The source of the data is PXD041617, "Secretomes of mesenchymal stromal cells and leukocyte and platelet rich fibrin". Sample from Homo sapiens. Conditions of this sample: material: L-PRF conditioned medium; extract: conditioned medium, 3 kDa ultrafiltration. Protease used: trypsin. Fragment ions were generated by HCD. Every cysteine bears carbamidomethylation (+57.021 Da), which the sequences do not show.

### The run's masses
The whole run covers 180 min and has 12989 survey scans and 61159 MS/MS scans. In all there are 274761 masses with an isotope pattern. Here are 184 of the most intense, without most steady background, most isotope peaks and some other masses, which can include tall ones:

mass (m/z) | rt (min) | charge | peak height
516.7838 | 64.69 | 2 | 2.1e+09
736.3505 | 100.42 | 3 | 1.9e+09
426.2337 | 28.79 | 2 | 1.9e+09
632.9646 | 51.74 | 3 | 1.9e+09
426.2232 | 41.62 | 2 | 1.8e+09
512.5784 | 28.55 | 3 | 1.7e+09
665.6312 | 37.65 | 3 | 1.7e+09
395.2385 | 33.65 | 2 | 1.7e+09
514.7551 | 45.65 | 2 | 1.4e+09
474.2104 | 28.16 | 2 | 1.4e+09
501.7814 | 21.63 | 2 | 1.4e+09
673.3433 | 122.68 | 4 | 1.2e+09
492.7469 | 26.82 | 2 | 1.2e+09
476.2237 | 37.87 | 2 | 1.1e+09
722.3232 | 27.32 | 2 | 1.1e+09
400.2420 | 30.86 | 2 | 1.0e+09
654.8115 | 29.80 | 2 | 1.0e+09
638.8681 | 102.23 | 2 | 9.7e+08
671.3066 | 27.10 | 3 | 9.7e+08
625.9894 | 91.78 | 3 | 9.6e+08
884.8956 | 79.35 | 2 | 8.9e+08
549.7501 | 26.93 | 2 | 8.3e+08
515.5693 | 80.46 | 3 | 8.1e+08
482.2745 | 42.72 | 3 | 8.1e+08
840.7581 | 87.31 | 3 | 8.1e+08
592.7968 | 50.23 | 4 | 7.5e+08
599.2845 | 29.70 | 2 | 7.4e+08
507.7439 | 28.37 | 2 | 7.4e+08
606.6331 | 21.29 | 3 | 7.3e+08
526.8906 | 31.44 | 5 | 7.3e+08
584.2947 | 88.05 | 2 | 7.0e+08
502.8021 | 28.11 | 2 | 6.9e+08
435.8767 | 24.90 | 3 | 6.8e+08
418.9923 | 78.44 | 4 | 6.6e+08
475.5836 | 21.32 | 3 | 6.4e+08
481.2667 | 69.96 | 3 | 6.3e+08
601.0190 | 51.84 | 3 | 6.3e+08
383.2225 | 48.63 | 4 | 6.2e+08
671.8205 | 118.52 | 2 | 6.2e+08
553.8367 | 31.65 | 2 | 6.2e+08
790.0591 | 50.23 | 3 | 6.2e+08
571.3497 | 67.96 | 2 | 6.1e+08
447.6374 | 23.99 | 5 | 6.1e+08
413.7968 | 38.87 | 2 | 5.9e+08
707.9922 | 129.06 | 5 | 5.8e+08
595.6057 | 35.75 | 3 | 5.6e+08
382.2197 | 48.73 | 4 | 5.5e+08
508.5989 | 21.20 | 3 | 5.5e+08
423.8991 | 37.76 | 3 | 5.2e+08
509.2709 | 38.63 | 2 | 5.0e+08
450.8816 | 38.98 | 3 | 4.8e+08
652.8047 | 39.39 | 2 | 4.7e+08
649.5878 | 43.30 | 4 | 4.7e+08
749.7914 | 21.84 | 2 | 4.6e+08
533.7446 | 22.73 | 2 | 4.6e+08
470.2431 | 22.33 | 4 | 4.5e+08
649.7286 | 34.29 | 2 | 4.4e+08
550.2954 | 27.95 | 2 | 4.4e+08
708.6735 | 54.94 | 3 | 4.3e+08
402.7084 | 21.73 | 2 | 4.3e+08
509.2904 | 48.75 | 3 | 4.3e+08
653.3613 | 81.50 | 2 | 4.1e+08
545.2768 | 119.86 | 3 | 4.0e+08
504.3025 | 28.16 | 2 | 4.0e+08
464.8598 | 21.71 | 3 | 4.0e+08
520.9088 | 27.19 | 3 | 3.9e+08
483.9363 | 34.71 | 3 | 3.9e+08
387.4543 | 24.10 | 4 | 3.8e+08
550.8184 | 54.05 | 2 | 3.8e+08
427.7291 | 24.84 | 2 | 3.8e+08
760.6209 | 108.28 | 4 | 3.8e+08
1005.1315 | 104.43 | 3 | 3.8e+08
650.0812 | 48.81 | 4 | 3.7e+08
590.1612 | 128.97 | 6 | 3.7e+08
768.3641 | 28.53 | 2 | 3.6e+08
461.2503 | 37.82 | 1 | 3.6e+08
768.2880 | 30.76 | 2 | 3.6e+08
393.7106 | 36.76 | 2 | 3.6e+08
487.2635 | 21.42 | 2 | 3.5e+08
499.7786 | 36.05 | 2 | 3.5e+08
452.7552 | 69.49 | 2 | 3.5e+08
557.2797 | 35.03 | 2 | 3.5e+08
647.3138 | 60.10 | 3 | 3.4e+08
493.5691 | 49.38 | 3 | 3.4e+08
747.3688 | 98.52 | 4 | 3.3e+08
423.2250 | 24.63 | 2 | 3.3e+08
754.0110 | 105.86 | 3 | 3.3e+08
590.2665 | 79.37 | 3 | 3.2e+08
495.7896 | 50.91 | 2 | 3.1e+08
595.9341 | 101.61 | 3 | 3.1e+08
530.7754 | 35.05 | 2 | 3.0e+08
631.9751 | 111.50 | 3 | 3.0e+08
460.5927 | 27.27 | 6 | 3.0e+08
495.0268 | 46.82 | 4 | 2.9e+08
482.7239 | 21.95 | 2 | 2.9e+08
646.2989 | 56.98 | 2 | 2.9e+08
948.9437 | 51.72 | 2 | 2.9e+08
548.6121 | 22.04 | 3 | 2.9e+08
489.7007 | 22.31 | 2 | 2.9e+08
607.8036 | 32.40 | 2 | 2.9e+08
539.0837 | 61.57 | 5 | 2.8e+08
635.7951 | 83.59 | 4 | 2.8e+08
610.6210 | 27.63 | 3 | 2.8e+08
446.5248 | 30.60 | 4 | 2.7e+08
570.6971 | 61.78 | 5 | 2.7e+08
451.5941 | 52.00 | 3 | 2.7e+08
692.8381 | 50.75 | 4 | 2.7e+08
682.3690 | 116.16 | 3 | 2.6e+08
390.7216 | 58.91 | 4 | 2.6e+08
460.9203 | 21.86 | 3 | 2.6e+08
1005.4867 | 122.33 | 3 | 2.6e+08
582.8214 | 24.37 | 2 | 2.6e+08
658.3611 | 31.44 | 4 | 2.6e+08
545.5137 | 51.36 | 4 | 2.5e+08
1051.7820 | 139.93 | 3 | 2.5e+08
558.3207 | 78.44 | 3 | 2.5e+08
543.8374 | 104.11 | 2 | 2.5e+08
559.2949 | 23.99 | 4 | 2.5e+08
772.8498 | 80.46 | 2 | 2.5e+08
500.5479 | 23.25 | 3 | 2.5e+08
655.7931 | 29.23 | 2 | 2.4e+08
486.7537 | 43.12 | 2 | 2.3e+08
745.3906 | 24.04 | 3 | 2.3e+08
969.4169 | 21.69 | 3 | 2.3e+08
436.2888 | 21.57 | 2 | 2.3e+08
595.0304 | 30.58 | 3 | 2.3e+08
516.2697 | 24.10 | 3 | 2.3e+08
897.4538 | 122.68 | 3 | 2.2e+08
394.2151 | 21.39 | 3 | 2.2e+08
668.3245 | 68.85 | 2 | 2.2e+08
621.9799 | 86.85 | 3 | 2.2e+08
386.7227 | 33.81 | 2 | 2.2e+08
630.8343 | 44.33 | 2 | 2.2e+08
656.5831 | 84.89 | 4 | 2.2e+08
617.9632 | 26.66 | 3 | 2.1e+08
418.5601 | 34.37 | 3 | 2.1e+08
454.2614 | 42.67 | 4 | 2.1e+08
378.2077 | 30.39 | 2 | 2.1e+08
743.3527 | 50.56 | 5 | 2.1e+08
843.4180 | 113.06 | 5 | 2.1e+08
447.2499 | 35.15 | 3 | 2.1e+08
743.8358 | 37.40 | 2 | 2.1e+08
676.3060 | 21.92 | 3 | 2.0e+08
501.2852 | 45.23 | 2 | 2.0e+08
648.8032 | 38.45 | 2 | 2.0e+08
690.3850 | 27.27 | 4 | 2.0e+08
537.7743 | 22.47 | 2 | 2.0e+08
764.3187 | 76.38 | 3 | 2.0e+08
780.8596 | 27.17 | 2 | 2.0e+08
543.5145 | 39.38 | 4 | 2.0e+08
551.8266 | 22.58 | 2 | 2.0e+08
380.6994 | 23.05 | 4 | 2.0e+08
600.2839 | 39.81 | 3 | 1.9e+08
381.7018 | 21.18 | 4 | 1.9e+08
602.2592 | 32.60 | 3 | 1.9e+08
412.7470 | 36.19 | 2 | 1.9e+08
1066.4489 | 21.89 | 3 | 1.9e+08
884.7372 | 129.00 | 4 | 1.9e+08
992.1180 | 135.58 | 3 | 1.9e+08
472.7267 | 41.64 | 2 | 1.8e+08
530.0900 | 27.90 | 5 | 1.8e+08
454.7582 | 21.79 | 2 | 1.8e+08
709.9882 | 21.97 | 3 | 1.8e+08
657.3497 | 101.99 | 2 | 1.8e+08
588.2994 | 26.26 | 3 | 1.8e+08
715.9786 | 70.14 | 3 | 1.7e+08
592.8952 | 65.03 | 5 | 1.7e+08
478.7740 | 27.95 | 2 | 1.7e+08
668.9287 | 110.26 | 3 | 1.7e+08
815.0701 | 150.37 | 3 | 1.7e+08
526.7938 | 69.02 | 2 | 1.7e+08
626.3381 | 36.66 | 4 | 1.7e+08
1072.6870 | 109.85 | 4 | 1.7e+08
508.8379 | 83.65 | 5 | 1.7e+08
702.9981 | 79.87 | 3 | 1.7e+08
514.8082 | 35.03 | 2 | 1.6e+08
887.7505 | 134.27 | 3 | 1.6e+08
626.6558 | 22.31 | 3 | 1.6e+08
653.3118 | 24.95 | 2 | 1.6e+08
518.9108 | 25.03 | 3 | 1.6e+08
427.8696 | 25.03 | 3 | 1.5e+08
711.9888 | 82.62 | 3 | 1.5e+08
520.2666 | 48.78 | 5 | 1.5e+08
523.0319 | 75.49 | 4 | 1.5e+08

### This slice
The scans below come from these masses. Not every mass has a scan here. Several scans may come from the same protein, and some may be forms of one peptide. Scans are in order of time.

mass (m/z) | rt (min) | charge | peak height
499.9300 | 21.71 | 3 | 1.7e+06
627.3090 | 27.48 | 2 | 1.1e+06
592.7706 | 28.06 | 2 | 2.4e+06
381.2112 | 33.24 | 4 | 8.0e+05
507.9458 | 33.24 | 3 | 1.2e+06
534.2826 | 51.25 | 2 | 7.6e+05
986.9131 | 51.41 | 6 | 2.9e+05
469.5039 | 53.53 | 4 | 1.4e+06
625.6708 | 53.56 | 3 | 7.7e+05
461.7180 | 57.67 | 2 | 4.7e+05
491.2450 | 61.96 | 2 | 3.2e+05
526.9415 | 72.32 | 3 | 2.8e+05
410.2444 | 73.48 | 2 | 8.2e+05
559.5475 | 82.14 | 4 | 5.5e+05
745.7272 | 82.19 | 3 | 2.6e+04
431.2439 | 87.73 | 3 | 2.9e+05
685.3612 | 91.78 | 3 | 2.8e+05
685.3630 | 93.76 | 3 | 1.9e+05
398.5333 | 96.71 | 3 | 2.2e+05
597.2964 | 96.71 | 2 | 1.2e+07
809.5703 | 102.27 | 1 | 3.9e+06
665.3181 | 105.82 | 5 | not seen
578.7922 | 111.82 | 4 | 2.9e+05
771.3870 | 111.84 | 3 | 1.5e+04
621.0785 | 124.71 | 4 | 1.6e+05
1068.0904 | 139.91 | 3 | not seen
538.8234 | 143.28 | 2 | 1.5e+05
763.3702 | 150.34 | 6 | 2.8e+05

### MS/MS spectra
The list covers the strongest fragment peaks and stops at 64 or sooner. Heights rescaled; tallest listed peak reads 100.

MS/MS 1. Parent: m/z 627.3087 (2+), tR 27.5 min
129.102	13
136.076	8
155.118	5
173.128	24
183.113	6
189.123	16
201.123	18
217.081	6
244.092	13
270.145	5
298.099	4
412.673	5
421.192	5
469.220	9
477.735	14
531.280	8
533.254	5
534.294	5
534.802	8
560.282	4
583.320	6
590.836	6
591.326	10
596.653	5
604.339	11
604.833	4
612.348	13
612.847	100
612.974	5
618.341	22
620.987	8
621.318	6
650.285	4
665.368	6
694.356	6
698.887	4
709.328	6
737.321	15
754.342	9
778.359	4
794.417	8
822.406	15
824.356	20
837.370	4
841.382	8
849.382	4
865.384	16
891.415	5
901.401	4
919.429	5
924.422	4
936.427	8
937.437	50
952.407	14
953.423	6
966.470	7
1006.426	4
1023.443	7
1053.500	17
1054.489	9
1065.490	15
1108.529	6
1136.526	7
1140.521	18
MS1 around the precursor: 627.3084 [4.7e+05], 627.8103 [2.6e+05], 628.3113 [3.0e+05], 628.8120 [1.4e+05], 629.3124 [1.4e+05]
Sequence: LSSSRYQDQAV
Reliability: 99%
Protein: Platelet glycoprotein VI (GP6, Q9HCN6)
Annotated peaks: 136.076 -> Imm-Y; 173.128 -> a2; 183.113 -> b2-H2O; 189.123 -> y2; 201.123 -> b2; 270.145 -> b3-H2O; 469.220 -> b8 2+; 531.280 -> b5; 533.254 -> b9 2+; 694.356 -> b6; 794.417 -> a7; 822.406 -> b7; 919.429 -> b8-H2O; 937.437 -> b8; 966.470 -> y8; 1053.500 -> y9; 1065.490 -> b9; 1136.526 -> b10; 1140.521 -> y10

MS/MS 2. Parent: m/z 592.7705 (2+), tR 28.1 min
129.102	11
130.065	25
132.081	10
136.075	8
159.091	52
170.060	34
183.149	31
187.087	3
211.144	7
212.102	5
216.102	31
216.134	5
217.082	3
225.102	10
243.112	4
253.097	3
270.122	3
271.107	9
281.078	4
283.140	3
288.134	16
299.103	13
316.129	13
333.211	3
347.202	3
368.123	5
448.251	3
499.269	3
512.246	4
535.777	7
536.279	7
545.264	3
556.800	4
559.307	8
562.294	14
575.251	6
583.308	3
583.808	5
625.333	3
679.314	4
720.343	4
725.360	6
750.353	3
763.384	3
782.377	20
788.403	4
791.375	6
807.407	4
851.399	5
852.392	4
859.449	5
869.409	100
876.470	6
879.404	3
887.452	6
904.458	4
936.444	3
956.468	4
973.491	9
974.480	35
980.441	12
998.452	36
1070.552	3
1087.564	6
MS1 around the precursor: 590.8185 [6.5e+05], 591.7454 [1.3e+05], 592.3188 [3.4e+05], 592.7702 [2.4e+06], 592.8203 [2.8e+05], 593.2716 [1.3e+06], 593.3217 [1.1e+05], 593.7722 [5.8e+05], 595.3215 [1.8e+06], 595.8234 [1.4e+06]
Sequence: WESGYNTRAT
Reliability: 99%
Protein: Lysozyme C (LYZ, P61626)
Annotated peaks: 136.075 -> Imm-Y; 159.091 -> Imm-W; 217.082 -> int ES; 288.134 -> a2; 316.129 -> b2; 347.202 -> y3; 448.251 -> y4; 545.264 -> y5-NH3; 562.294 -> y5; 725.360 -> y6; 782.377 -> y7; 851.399 -> y8-H2O; 869.409 -> y8; 980.441 -> y9-H2O; 998.452 -> y9

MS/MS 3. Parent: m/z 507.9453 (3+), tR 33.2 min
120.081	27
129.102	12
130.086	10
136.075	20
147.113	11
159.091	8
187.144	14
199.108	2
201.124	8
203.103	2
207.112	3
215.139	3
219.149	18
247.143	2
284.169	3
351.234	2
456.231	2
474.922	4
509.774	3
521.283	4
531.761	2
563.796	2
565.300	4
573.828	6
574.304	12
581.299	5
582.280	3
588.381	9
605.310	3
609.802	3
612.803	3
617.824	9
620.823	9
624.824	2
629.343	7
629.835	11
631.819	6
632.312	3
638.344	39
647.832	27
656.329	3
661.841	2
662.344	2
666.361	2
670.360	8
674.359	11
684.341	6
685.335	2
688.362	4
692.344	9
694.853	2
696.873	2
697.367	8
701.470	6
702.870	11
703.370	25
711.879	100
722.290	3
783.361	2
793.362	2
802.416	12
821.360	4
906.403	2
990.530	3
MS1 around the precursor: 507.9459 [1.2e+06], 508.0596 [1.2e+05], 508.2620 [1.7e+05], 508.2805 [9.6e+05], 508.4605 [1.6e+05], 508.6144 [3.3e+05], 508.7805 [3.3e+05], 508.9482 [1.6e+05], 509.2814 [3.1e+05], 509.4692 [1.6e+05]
Sequence: VFERCELARTLK
Reliability: 99%
Protein: Lysozyme C (LYZ, P61626)
Annotated peaks: 120.081 -> Imm-F; 129.102 -> y1-H2O; 130.086 -> y1-NH3; 147.113 -> y1; 187.144 -> int TL-CO; 215.139 -> int TL; 219.149 -> a2; 247.143 -> b2; 351.234 -> y6 2+; 474.922 -> y11 3+; 573.828 -> y9 2+; 581.299 -> b9 2+; 588.381 -> y5; 629.343 -> y10-H2O 2+; 629.835 -> y10-NH3 2+; 631.819 -> b10 2+; 638.344 -> y10 2+; 688.362 -> b11 2+; 701.470 -> y6; 702.870 -> y11-H2O 2+; 703.370 -> y11-NH3 2+; 711.879 -> y11 2+; 793.362 -> a6; 821.360 -> b6; 990.530 -> y8

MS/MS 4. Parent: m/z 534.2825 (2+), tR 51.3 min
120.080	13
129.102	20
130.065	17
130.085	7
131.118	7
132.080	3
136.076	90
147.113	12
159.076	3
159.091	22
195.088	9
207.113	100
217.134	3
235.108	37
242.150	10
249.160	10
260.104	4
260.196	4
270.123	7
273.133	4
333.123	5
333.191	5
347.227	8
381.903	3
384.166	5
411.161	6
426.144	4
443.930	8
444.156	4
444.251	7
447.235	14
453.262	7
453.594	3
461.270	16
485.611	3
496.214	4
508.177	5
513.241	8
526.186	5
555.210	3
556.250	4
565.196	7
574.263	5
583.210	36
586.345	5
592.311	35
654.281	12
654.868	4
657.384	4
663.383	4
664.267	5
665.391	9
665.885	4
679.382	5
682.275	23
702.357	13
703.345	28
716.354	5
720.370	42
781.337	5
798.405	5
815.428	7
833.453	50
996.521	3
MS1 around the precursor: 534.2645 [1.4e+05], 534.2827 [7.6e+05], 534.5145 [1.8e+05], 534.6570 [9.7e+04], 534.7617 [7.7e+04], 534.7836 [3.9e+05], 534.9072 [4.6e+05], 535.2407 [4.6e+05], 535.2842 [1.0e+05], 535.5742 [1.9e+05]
Sequence: AYLQMNSLK
Reliability: 99%
Protein: Immunoglobulin heavy variable 3-49 (IGHV3-49, A0A0A0MS15) (or a close relative)
Annotated peaks: 129.102 -> y1-H2O; 130.085 -> y1-NH3; 136.076 -> Imm-Y; 147.113 -> y1; 207.113 -> a2; 235.108 -> b2; 242.150 -> int LQ; 260.104 -> int QM; 260.196 -> y2; 333.123 -> int MNS; 347.227 -> y3; 461.270 -> y4; 592.311 -> y5; 702.357 -> y6-H2O; 703.345 -> y6-NH3; 720.370 -> y6; 833.453 -> y7; 996.521 -> y8

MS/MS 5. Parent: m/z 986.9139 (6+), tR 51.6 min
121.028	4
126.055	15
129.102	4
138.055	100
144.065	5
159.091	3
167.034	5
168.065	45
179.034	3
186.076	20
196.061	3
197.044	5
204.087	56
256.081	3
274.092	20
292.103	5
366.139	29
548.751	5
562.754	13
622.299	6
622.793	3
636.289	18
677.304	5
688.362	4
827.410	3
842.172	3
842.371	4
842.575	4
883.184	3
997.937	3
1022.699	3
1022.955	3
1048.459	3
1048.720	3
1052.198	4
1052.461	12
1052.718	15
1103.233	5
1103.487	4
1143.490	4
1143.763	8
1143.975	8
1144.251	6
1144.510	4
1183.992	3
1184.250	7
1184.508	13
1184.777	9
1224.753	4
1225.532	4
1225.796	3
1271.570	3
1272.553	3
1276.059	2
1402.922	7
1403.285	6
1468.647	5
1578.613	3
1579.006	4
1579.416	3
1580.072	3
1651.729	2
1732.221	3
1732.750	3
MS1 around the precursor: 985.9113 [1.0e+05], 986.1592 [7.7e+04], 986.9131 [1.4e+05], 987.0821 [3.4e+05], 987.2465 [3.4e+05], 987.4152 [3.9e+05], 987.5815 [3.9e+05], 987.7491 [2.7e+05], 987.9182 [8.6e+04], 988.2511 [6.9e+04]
Sequence: none found

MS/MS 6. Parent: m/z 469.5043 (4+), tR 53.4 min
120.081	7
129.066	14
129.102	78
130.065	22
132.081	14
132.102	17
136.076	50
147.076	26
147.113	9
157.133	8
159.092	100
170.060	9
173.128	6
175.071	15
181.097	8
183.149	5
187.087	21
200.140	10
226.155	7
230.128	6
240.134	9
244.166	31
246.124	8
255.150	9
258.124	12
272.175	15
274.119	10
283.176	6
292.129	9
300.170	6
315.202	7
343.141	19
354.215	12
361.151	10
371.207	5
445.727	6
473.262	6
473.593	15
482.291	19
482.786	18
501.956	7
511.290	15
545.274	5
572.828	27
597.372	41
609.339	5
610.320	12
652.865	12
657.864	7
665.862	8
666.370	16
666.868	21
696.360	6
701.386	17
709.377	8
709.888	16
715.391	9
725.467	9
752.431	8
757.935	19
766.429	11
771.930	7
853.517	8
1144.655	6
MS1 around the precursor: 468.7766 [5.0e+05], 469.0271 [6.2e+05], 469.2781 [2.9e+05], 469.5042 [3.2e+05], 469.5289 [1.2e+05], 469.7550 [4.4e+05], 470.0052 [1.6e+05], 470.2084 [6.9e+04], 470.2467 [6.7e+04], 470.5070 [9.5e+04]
Sequence: SSWLAWYQQKPGKAPK
Reliability: 99%
Protein: Immunoglobulin kappa variable 1D-12 (IGKV1D-12, P01611) (or a close relative)
Annotated peaks: 129.102 -> y1-H2O; 136.076 -> Imm-Y; 147.076 -> a2; 147.113 -> y1; 159.092 -> Imm-W; 175.071 -> b2; 200.140 -> int KA; 226.155 -> y2-H2O; 230.128 -> int AW-CO; 244.166 -> y2; 246.124 -> int SW-CO; 258.124 -> int AW; 272.175 -> int WL-CO; 274.119 -> int SW; 283.176 -> int KPG; 292.129 -> int YQ; 300.170 -> int WL; 315.202 -> y3; 343.141 -> b3-H2O; 354.215 -> int QKP; 361.151 -> b3; 371.207 -> int WLA; 482.786 -> y9-NH3 2+; 545.274 -> b5; 572.828 -> y10 2+; 597.372 -> y6; 665.862 -> y11 2+; 701.386 -> y12 2+; 725.467 -> y7; 757.935 -> y13 2+; 853.517 -> y8; 1144.655 -> y10

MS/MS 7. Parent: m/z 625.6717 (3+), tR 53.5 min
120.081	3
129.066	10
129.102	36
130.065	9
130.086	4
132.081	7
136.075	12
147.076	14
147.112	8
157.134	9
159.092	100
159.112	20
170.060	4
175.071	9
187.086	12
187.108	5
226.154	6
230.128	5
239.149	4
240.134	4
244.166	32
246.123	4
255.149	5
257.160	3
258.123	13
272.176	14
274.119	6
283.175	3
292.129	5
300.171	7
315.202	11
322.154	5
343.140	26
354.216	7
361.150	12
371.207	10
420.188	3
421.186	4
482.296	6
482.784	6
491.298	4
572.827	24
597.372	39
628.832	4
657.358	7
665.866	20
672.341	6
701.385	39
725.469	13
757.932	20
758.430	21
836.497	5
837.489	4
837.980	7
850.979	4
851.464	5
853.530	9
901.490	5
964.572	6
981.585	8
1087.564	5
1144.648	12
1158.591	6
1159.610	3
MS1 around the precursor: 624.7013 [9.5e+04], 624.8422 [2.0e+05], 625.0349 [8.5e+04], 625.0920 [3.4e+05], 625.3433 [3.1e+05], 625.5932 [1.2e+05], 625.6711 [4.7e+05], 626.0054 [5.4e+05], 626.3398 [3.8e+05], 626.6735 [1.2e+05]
Same neutral mass as scan 6, at another charge and at about the same time. Recurring here: that scan's y6, y7, y8, y10, y10 2+, y11 2+, y12 2+ and y13 2+.
Sequence: SSWLAWYQQKPGKAPK
Reliability: 99%
Protein: Immunoglobulin kappa variable 1D-12 (IGKV1D-12, P01611) (or a close relative)
Annotated peaks: 129.102 -> y1-H2O; 130.086 -> y1-NH3; 136.075 -> Imm-Y; 147.076 -> a2; 147.112 -> y1; 159.092 -> Imm-W; 175.071 -> b2; 226.154 -> y2-H2O; 230.128 -> int AW-CO; 244.166 -> y2; 246.123 -> int SW-CO; 257.160 -> int QK; 258.123 -> int AW; 272.176 -> int WL-CO; 274.119 -> int SW; 283.175 -> int KPG; 292.129 -> int YQ; 300.171 -> int WL; 315.202 -> y3; 343.140 -> b3-H2O; 354.216 -> int QKP; 361.150 -> b3; 371.207 -> int WLA; 420.188 -> int YQQ; 421.186 -> int AWY; 482.784 -> y9-NH3 2+; 491.298 -> y9 2+; 572.827 -> y10 2+; 597.372 -> y6; 657.358 -> y11-NH3 2+; 665.866 -> y11 2+; 701.385 -> y12 2+; 725.469 -> y7; 757.932 -> y13 2+; 758.430 -> y13 2+ isotope; 836.497 -> y8-NH3; 853.530 -> y8; 981.585 -> y9; 1144.648 -> y10

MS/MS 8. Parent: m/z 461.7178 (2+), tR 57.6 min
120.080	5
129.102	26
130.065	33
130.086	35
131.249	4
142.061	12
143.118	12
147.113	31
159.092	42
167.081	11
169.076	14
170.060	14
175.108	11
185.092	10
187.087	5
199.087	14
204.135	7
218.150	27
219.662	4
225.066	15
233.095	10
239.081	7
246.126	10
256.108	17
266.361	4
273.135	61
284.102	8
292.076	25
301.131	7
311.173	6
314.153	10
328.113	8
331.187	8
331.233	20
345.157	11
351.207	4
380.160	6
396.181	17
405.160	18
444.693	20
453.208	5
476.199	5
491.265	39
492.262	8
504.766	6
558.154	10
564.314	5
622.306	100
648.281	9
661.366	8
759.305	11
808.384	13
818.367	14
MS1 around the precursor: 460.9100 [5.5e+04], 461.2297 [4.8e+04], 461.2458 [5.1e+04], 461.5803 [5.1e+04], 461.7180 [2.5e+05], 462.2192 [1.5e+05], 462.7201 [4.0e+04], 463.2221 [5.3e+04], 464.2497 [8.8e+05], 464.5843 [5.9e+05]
Sequence: NWMCLAK
Reliability: 99%
Protein: Lysozyme C (LYZ, P61626)
Annotated peaks: 129.102 -> y1-H2O; 130.086 -> y1-NH3; 147.113 -> y1; 159.092 -> Imm-W; 218.150 -> y2; 273.135 -> a2; 284.102 -> b2-NH3; 292.076 -> int MC; 301.131 -> b2; 331.233 -> y3; 345.157 -> int CLA; 396.181 -> y6-NH3 2+; 405.160 -> int MCL; 453.208 -> parent-NH3 2+; 476.199 -> int MCLA; 491.265 -> y4; 622.306 -> y5; 808.384 -> y6

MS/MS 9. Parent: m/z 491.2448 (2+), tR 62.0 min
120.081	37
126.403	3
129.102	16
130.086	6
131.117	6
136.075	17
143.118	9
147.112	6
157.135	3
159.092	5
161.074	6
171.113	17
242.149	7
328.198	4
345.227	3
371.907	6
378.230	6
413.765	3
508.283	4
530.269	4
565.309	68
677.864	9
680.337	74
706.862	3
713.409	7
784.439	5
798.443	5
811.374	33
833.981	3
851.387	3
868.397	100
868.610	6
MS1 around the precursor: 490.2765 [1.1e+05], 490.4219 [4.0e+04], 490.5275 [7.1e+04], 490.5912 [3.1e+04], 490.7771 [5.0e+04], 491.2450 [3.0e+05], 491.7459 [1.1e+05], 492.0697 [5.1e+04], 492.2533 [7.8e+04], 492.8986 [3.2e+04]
Sequence: LGMDGYRGI
Reliability: 99%
Protein: Lysozyme C (LYZ, P61626)
Annotated peaks: 136.075 -> Imm-Y; 143.118 -> a2; 171.113 -> b2; 328.198 -> y3-NH3; 345.227 -> y3; 508.283 -> y4; 565.309 -> y5; 680.337 -> y6; 811.374 -> y7; 868.397 -> y8

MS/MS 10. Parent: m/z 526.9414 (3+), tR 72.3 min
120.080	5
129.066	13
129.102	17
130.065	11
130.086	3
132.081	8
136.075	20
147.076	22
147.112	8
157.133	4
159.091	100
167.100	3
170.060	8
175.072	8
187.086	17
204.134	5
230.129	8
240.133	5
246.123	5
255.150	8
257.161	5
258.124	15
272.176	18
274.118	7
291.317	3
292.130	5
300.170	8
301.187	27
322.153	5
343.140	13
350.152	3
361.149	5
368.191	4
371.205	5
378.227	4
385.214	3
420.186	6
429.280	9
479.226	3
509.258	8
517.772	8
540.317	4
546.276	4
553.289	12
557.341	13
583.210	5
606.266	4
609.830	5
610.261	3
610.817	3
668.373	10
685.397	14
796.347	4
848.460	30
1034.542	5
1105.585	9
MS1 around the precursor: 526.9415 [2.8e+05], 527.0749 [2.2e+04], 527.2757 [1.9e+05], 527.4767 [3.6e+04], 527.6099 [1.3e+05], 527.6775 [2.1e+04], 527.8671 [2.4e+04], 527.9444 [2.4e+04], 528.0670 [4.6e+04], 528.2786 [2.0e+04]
Against scan 6, the neutral mass is about 296.19 Da lighter. The peaks in common include scan 6's b2, b3 and y1. Shifted by that mass, divided by the ion's charge: scan 6's y6 to 301.187 (y3 here), y7 to 429.280 (y4 here), y8 to 557.341 (y5 here), y10 to 848.460 (y7 here), y11 2+ to 517.772 (y8 2+ here).
Sequence: SSWLAWYQQKPGK
Reliability: 99%
Protein: Immunoglobulin kappa variable 1D-12 (IGKV1D-12, P01611) (or a close relative)
Annotated peaks: 129.102 -> y1-H2O; 130.086 -> y1-NH3; 136.075 -> Imm-Y; 147.076 -> a2; 147.112 -> y1; 159.091 -> Imm-W; 175.072 -> b2; 204.134 -> y2; 230.129 -> int AW-CO; 246.123 -> int SW-CO; 257.161 -> int QK; 258.124 -> int AW; 272.176 -> int WL-CO; 274.118 -> int SW; 292.130 -> int YQ; 300.170 -> int WL; 301.187 -> y3; 322.153 -> int WY-CO; 343.140 -> b3-H2O; 350.152 -> int WY; 361.149 -> b3; 371.205 -> int WLA; 420.186 -> int YQQ; 429.280 -> y4; 509.258 -> y8-NH3 2+; 517.772 -> y8 2+; 540.317 -> y5-NH3; 553.289 -> y9 2+; 557.341 -> y5; 606.266 -> int WYQQ; 609.830 -> y10 2+; 668.373 -> y6-NH3; 685.397 -> y6; 848.460 -> y7; 1034.542 -> y8; 1105.585 -> y9

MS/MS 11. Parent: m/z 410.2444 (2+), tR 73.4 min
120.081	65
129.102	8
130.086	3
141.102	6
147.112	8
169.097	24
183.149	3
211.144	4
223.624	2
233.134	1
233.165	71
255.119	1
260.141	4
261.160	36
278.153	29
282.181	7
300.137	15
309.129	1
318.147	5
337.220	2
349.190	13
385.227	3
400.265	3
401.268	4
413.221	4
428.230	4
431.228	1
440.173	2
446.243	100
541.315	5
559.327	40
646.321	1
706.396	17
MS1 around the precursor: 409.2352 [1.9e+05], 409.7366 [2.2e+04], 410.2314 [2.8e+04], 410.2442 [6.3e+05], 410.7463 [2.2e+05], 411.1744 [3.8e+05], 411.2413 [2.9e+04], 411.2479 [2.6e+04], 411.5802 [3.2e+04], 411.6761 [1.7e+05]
Sequence: LFIPAMK
Reliability: 99%
Protein: Platelet glycoprotein VI (GP6, Q9HCN6) (or a close relative)
Annotated peaks: 120.081 -> Imm-F; 129.102 -> y1-H2O; 130.086 -> y1-NH3; 141.102 -> int PA-CO; 147.112 -> y1; 169.097 -> int PA; 183.149 -> int IP-CO; 211.144 -> int IP; 223.624 -> y4 2+; 233.165 -> a2; 260.141 -> y2-H2O; 261.160 -> b2; 278.153 -> y2; 282.181 -> int IPA; 300.137 -> int PAM; 349.190 -> y3; 413.221 -> int IPAM; 428.230 -> y4-H2O; 446.243 -> y4; 559.327 -> y5; 706.396 -> y6

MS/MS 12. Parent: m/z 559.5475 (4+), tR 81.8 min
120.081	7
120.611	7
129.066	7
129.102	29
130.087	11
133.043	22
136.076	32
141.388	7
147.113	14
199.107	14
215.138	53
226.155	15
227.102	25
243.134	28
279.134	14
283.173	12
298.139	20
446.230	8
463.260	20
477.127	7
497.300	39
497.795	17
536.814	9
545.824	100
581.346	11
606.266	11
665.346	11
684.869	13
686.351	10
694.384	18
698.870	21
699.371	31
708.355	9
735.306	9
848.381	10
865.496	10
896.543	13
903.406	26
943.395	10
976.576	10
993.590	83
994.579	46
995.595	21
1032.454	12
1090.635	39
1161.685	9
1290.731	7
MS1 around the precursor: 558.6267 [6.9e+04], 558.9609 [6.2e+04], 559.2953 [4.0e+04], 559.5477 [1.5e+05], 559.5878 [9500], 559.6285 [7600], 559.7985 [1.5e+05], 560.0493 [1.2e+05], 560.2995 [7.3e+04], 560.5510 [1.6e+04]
Sequence: IECGPKYPEAPPFVRFVTK
Reliability: 90%
Protein: Ubiquitin-conjugating enzyme E2 variant 1 (UBE2V1, Q13404)
Annotated peaks: 120.081 -> Imm-F; 129.102 -> y1-H2O; 130.087 -> y1-NH3; 133.043 -> Imm-C(cam); 136.076 -> Imm-Y; 147.113 -> y1; 199.107 -> int PE-CO; 215.138 -> a2; 226.155 -> int PK; 227.102 -> int PE; 243.134 -> b2; 298.139 -> int PEA; 463.260 -> y12 3+; 497.300 -> y8 2+; 536.814 -> y9-H2O 2+; 545.824 -> y9 2+; 581.346 -> y10 2+; 686.351 -> int PKYPEA; 694.384 -> y12 2+; 848.381 -> b7; 896.543 -> y7; 976.576 -> y8-NH3; 993.590 -> y8; 1090.635 -> y9; 1161.685 -> y10; 1290.731 -> y11

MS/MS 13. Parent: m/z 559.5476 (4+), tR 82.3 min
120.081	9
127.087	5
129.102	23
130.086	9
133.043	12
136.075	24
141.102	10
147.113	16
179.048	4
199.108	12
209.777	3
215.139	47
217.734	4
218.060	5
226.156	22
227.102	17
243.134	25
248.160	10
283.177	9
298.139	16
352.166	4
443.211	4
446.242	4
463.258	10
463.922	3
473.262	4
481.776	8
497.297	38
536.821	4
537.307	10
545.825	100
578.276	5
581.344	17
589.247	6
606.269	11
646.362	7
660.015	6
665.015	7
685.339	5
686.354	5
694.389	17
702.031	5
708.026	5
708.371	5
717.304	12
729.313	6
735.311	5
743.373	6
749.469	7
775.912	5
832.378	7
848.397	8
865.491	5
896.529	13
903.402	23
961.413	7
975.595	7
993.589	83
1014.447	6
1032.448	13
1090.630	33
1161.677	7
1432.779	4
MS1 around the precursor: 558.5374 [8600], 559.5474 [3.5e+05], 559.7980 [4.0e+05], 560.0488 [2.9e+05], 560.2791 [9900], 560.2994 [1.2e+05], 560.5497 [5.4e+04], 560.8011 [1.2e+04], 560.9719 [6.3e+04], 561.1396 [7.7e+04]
The same precursor as scan 12. Recurring here: that scan's y8, y8 2+, y9, y9 2+, y10, y10 2+, y12 2+ and y12 3+.
Sequence: IECGPKYPEAPPFVRFVTK
Reliability: 99%
Protein: Ubiquitin-conjugating enzyme E2 variant 1 (UBE2V1, Q13404)
Annotated peaks: 120.081 -> Imm-F; 129.102 -> y1-H2O; 130.086 -> y1-NH3; 133.043 -> Imm-C(cam); 136.075 -> Imm-Y; 147.113 -> y1; 199.108 -> int PE-CO; 215.139 -> a2; 218.060 -> int CG; 226.156 -> int PK; 227.102 -> int PE; 243.134 -> b2; 248.160 -> y2; 283.177 -> int GPK; 298.139 -> int PEA; 446.242 -> int GPKY; 463.258 -> y12 3+; 497.297 -> y8 2+; 536.821 -> y9-H2O 2+; 537.307 -> y9-NH3 2+; 545.825 -> y9 2+; 581.344 -> y10 2+; 665.015 -> y17 3+; 685.339 -> b6; 686.354 -> int PKYPEA; 694.389 -> y12 2+; 708.026 -> y18 3+; 749.469 -> y6; 775.912 -> y13 2+; 848.397 -> b7; 896.529 -> y7; 993.589 -> y8; 1090.630 -> y9; 1161.677 -> y10

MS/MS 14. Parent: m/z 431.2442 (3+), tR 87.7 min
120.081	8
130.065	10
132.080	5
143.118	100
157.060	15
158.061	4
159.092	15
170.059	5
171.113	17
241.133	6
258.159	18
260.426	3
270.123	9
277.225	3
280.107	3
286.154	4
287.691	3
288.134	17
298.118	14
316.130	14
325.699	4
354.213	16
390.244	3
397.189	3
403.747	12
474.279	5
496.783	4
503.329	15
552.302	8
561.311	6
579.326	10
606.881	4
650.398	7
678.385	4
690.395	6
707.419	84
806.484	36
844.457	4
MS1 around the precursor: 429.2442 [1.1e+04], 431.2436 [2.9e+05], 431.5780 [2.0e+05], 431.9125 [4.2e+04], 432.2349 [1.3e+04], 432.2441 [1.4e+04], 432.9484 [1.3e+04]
Sequence: GLEWVGFIRSK
Reliability: 99%
Protein: Immunoglobulin heavy variable 3-49 (IGHV3-49, A0A0A0MS15)
Annotated peaks: 120.081 -> Imm-F; 143.118 -> a2; 159.092 -> Imm-W; 171.113 -> b2; 258.159 -> int WV-CO; 286.154 -> int WV; 288.134 -> int EW-CO; 298.118 -> int EW-H2O; 316.130 -> int EW; 325.699 -> y5 2+; 354.213 -> y6 2+; 390.244 -> y3; 403.747 -> y7 2+; 474.279 -> int GFIR; 496.783 -> y8 2+; 503.329 -> y4; 552.302 -> y9-H2O 2+; 561.311 -> y9 2+; 650.398 -> y5; 690.395 -> y6-NH3; 707.419 -> y6; 806.484 -> y7

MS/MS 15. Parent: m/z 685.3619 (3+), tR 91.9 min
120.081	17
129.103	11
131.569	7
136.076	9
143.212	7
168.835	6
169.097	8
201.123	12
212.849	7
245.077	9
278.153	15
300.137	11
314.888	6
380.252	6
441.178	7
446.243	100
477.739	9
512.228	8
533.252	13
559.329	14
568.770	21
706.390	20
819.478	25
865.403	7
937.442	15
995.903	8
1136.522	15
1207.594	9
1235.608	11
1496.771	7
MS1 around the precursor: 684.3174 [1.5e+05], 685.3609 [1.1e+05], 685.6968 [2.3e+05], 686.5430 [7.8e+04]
Compared with scan 1, this peptide measures about 800.46 Da heavier. Shared peaks include scan 1's b2, b8, b9 2+ and b10.
Sequence: LSSSRYQDQAVLFIPAMK
Reliability: 99%
Protein: Platelet glycoprotein VI (GP6, Q9HCN6)
Annotated peaks: 120.081 -> Imm-F; 129.103 -> y1-H2O; 136.076 -> Imm-Y; 169.097 -> int PA; 201.123 -> b2; 278.153 -> y2; 300.137 -> int PAM; 446.243 -> y4; 533.252 -> b9 2+; 559.329 -> y5; 568.770 -> b10 2+; 706.390 -> y6; 819.478 -> y7; 937.442 -> b8; 1136.522 -> b10; 1235.608 -> b11

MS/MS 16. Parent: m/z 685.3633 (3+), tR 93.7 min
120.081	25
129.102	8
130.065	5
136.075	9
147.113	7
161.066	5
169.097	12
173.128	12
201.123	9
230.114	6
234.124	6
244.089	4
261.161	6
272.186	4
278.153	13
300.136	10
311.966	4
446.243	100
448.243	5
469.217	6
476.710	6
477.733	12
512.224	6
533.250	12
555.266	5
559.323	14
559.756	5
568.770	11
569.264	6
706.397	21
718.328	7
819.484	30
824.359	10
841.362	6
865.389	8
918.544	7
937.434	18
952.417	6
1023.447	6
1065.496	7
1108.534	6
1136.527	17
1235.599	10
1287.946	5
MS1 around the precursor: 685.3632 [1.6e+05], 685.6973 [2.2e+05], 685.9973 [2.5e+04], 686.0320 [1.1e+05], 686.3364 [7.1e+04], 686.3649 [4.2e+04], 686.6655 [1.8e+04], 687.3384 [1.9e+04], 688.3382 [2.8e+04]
The same precursor as scan 15, but 2 min later. The peaks in common include scan 15's b10, b10 2+, b11, y2, y4, y5, y6 and y7.
Sequence: LSSSRYQDQAVLFIPAMK
Reliability: 99%
Protein: Platelet glycoprotein VI (GP6, Q9HCN6)
Annotated peaks: 120.081 -> Imm-F; 129.102 -> y1-H2O; 136.075 -> Imm-Y; 147.113 -> y1; 169.097 -> int PA; 173.128 -> a2; 201.123 -> b2; 261.161 -> int LF; 278.153 -> y2; 300.136 -> int PAM; 446.243 -> y4; 469.217 -> b8 2+; 533.250 -> b9 2+; 559.323 -> y5; 568.770 -> b10 2+; 706.397 -> y6; 819.484 -> y7; 918.544 -> y8; 937.434 -> b8; 1065.496 -> b9; 1108.534 -> a10; 1136.527 -> b10; 1235.599 -> b11

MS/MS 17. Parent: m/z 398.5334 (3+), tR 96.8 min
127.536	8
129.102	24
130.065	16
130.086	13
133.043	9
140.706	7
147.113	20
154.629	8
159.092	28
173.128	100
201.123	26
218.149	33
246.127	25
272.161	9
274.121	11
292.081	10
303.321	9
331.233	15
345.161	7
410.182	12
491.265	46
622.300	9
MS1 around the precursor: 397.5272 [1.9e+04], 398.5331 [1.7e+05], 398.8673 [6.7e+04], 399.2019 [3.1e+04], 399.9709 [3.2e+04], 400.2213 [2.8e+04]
Relative to scan 8, the neutral mass is about 271.16 Da heavier. Recurring here: that scan's y1, y2, y3, y4 and y5.
Sequence: SLANWMCLAK
Reliability: 99%
Protein: Lysozyme C (LYZ, P61626)
Annotated peaks: 129.102 -> y1-H2O; 130.086 -> y1-NH3; 133.043 -> Imm-C(cam); 147.113 -> y1; 159.092 -> Imm-W; 173.128 -> a2; 201.123 -> b2; 218.149 -> y2; 246.127 -> int CL-CO; 272.161 -> b3; 274.121 -> int CL; 292.081 -> int MC; 331.233 -> y3; 345.161 -> int CLA; 491.265 -> y4; 622.300 -> y5

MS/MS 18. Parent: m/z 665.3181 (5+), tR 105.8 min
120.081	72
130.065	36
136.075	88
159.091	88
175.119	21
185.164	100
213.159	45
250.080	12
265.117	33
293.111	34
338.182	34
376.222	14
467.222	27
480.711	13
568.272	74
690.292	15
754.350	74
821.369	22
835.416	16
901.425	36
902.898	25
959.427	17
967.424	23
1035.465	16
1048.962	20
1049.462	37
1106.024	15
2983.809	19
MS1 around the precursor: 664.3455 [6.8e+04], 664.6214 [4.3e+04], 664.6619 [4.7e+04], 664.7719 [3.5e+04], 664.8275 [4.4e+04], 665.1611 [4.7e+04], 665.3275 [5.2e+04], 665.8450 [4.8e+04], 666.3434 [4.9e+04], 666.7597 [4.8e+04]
Sequence: IVYEGPELNHAFGLCHHGNYLFWTEYR
Reliability: 90%
Protein: Prolow-density lipoprotein receptor-related protein 1 (LRP1, Q07954)
Annotated peaks: 120.081 -> Imm-F; 136.075 -> Imm-Y; 159.091 -> Imm-W; 175.119 -> y1; 185.164 -> a2; 213.159 -> b2; 265.117 -> int YE-CO; 293.111 -> int YE; 338.182 -> y2; 376.222 -> b3; 467.222 -> y3; 568.272 -> y4; 754.350 -> y5; 901.425 -> y6

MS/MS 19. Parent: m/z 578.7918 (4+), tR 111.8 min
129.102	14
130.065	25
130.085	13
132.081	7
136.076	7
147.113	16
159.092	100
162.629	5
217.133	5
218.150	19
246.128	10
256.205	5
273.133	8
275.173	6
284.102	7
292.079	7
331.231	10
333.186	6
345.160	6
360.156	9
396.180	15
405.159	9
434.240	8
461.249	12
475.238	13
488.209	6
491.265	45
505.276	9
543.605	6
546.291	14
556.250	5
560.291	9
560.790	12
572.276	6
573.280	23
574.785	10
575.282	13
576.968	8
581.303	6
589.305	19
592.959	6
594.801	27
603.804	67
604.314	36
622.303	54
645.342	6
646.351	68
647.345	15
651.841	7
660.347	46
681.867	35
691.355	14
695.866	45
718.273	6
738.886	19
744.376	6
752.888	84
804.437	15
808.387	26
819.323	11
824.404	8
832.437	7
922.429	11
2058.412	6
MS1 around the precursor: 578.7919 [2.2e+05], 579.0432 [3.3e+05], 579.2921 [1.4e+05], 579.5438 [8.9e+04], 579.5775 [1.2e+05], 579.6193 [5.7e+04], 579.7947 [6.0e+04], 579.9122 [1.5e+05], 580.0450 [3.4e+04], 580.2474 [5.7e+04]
Against scan 17, the neutral mass is about 1118.56 Da heavier. Recurring here: scan 17's y1, y2, y3, y4 and y5.
Sequence: RLGMDGYRGISLANWMCLAK
Reliability: 99%
Protein: Lysozyme C (LYZ, P61626)
Annotated peaks: 129.102 -> y1-H2O; 130.085 -> y1-NH3; 136.076 -> Imm-Y; 147.113 -> y1; 159.092 -> Imm-W; 218.150 -> y2; 292.079 -> int MC; 331.231 -> y3; 345.160 -> int CLA; 396.180 -> y6-NH3 2+; 405.159 -> int MCL; 475.238 -> b8 2+; 491.265 -> y4; 556.250 -> b5-NH3; 560.291 -> b10 2+; 560.790 -> b10 2+ isotope; 573.280 -> b5; 594.801 -> b11-H2O 2+; 603.804 -> b11 2+; 622.303 -> y5; 651.841 -> b12-NH3 2+; 660.347 -> b12 2+; 695.866 -> b13 2+; 744.376 -> b14-NH3 2+; 752.888 -> b14 2+; 808.387 -> y6; 922.429 -> y7

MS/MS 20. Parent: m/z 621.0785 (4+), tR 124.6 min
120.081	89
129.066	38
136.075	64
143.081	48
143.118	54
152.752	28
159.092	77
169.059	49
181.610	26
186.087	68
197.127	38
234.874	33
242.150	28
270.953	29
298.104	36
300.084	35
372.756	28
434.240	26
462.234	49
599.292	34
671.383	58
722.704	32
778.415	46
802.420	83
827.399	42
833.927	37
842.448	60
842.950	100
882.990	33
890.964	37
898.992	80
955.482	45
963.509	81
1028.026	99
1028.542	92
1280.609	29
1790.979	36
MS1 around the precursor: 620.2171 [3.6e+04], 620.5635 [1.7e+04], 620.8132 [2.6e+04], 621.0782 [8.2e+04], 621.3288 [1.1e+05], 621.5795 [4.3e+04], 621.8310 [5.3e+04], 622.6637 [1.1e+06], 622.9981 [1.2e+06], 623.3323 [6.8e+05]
Sequence: AAVGQEEIQLRLAQFVEHWEK
Reliability: 99%
Protein: Spectrin alpha chain, erythrocytic 1 (SPTA1, P02549)
Annotated peaks: 120.081 -> Imm-F; 143.081 -> b2; 159.092 -> Imm-W; 186.087 -> int GQ; 242.150 -> b3; 462.234 -> y3; 599.292 -> y4; 778.415 -> y12 2+; 827.399 -> y6; 833.927 -> y13-NH3 2+; 842.448 -> y13 2+; 842.950 -> y13 2+ isotope; 898.992 -> y14 2+; 963.509 -> y15 2+; 1028.026 -> y16 2+

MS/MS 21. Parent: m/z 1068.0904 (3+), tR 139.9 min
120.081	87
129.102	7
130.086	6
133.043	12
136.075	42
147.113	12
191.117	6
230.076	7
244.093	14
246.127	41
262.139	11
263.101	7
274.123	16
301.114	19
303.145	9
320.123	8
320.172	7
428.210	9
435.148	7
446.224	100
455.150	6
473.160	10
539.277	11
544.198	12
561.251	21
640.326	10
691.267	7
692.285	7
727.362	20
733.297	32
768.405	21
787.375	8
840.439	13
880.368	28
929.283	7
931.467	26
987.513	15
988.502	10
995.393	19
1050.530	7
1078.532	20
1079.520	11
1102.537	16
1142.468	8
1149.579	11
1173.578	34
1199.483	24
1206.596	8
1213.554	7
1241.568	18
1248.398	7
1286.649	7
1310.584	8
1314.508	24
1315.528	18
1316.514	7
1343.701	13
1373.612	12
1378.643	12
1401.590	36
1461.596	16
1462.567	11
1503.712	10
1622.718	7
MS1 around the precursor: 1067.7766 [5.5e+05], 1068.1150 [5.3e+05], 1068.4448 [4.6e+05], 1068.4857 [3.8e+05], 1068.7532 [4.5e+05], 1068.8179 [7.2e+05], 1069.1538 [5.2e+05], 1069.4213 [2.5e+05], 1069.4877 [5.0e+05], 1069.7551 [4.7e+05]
Sequence: unassigned

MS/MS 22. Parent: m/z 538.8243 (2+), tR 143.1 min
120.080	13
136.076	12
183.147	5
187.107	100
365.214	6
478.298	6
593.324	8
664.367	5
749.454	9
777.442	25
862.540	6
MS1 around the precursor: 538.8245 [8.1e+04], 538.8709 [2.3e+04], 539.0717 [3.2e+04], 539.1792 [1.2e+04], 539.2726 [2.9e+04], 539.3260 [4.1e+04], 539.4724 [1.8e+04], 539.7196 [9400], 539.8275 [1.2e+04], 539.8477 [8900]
Sequence: TLASYKLIAP
Reliability: 40%
Protein: Adenylate kinase 9 (AK9, Q5TCS8), if the peptide is right
Annotated peaks: 136.076 -> Imm-Y; 187.107 -> y2; 664.367 -> b6; 749.454 -> a7; 777.442 -> b7

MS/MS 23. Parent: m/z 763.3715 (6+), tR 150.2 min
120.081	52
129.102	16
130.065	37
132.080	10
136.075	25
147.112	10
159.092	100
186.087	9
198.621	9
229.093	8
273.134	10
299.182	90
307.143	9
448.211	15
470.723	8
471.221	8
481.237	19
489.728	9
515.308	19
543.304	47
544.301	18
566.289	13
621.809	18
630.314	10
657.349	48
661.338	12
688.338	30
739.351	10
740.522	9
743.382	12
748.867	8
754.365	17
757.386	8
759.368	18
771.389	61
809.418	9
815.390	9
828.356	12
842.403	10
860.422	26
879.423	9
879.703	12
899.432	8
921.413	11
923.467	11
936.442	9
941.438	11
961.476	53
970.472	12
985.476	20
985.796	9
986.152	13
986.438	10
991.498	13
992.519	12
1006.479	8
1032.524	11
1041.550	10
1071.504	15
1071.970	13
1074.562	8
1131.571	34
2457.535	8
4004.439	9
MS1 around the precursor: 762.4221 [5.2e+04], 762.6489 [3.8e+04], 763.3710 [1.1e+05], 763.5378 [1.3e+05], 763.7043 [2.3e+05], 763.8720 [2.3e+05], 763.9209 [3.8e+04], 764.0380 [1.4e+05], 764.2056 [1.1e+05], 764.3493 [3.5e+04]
Sequence: unidentified

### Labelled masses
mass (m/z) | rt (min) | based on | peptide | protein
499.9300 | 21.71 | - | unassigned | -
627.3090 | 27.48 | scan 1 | LSSSRYQDQAV | GP6
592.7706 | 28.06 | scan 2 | WESGYNTRAT | LYZ
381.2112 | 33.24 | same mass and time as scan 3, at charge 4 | VFERCELARTLK | LYZ
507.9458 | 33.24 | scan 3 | VFERCELARTLK | LYZ
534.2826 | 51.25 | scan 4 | AYLQMNSLK | IGHV3-49 (or a close relative)
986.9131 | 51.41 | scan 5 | unassigned | -
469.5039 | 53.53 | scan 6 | SSWLAWYQQKPGKAPK | IGKV1D-12 (or a close relative)
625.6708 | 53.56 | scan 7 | SSWLAWYQQKPGKAPK | IGKV1D-12 (or a close relative)
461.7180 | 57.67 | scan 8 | NWMCLAK | LYZ
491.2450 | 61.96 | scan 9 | LGMDGYRGI | LYZ
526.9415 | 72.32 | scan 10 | SSWLAWYQQKPGK | IGKV1D-12 (or a close relative)
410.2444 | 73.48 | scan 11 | LFIPAMK | GP6 (or a close relative)
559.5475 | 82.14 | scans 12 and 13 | IECGPKYPEAPPFVRFVTK | UBE2V1
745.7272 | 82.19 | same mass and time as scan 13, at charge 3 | IECGPKYPEAPPFVRFVTK | UBE2V1
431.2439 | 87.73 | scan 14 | GLEWVGFIRSK | IGHV3-49
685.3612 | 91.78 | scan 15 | LSSSRYQDQAVLFIPAMK | GP6
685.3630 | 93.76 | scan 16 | LSSSRYQDQAVLFIPAMK | GP6
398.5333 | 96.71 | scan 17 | SLANWMCLAK | LYZ
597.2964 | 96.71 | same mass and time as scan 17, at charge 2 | SLANWMCLAK | LYZ
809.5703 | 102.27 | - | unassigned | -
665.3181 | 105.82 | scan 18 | IVYEGPELNHAFGLCHHGNYLFWTEYR | LRP1
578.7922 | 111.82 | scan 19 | RLGMDGYRGISLANWMCLAK | LYZ
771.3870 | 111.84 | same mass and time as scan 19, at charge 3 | RLGMDGYRGISLANWMCLAK | LYZ
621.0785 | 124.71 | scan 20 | AAVGQEEIQLRLAQFVEHWEK | SPTA1
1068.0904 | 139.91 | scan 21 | unassigned | -
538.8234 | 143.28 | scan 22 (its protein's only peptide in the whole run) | TLASYKLIAP (only a guess) | AK9, if the peptide is right (rests on one peptide)
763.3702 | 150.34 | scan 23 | unassigned | -

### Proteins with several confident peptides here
- Scans 1, 11, 15 and 16: 3 peptides of Platelet glycoprotein VI (GP6, Q9HCN6). These scans cover residues 62-79 of its 339 residues. 1 of the peptides could also come from a close relative.
- Scans 2, 3, 8, 9, 17 and 19: 6 peptides of Lysozyme C (LYZ, P61626). These scans cover residues 20-61 of its 148 residues.
- Scans 4 and 14: 2 peptides of Immunoglobulin heavy variable 3-49 (IGHV3-49, A0A0A0MS15). These scans cover residues 63-73 and 100-108 of its 119 residues. 1 of the peptides could also come from a close relative.
- Scans 6, 7 and 10: 2 peptides of Immunoglobulin kappa variable 1D-12 (IGKV1D-12, P01611). These scans cover residues 52-67 of its 117 residues. Each could also come from a close relative.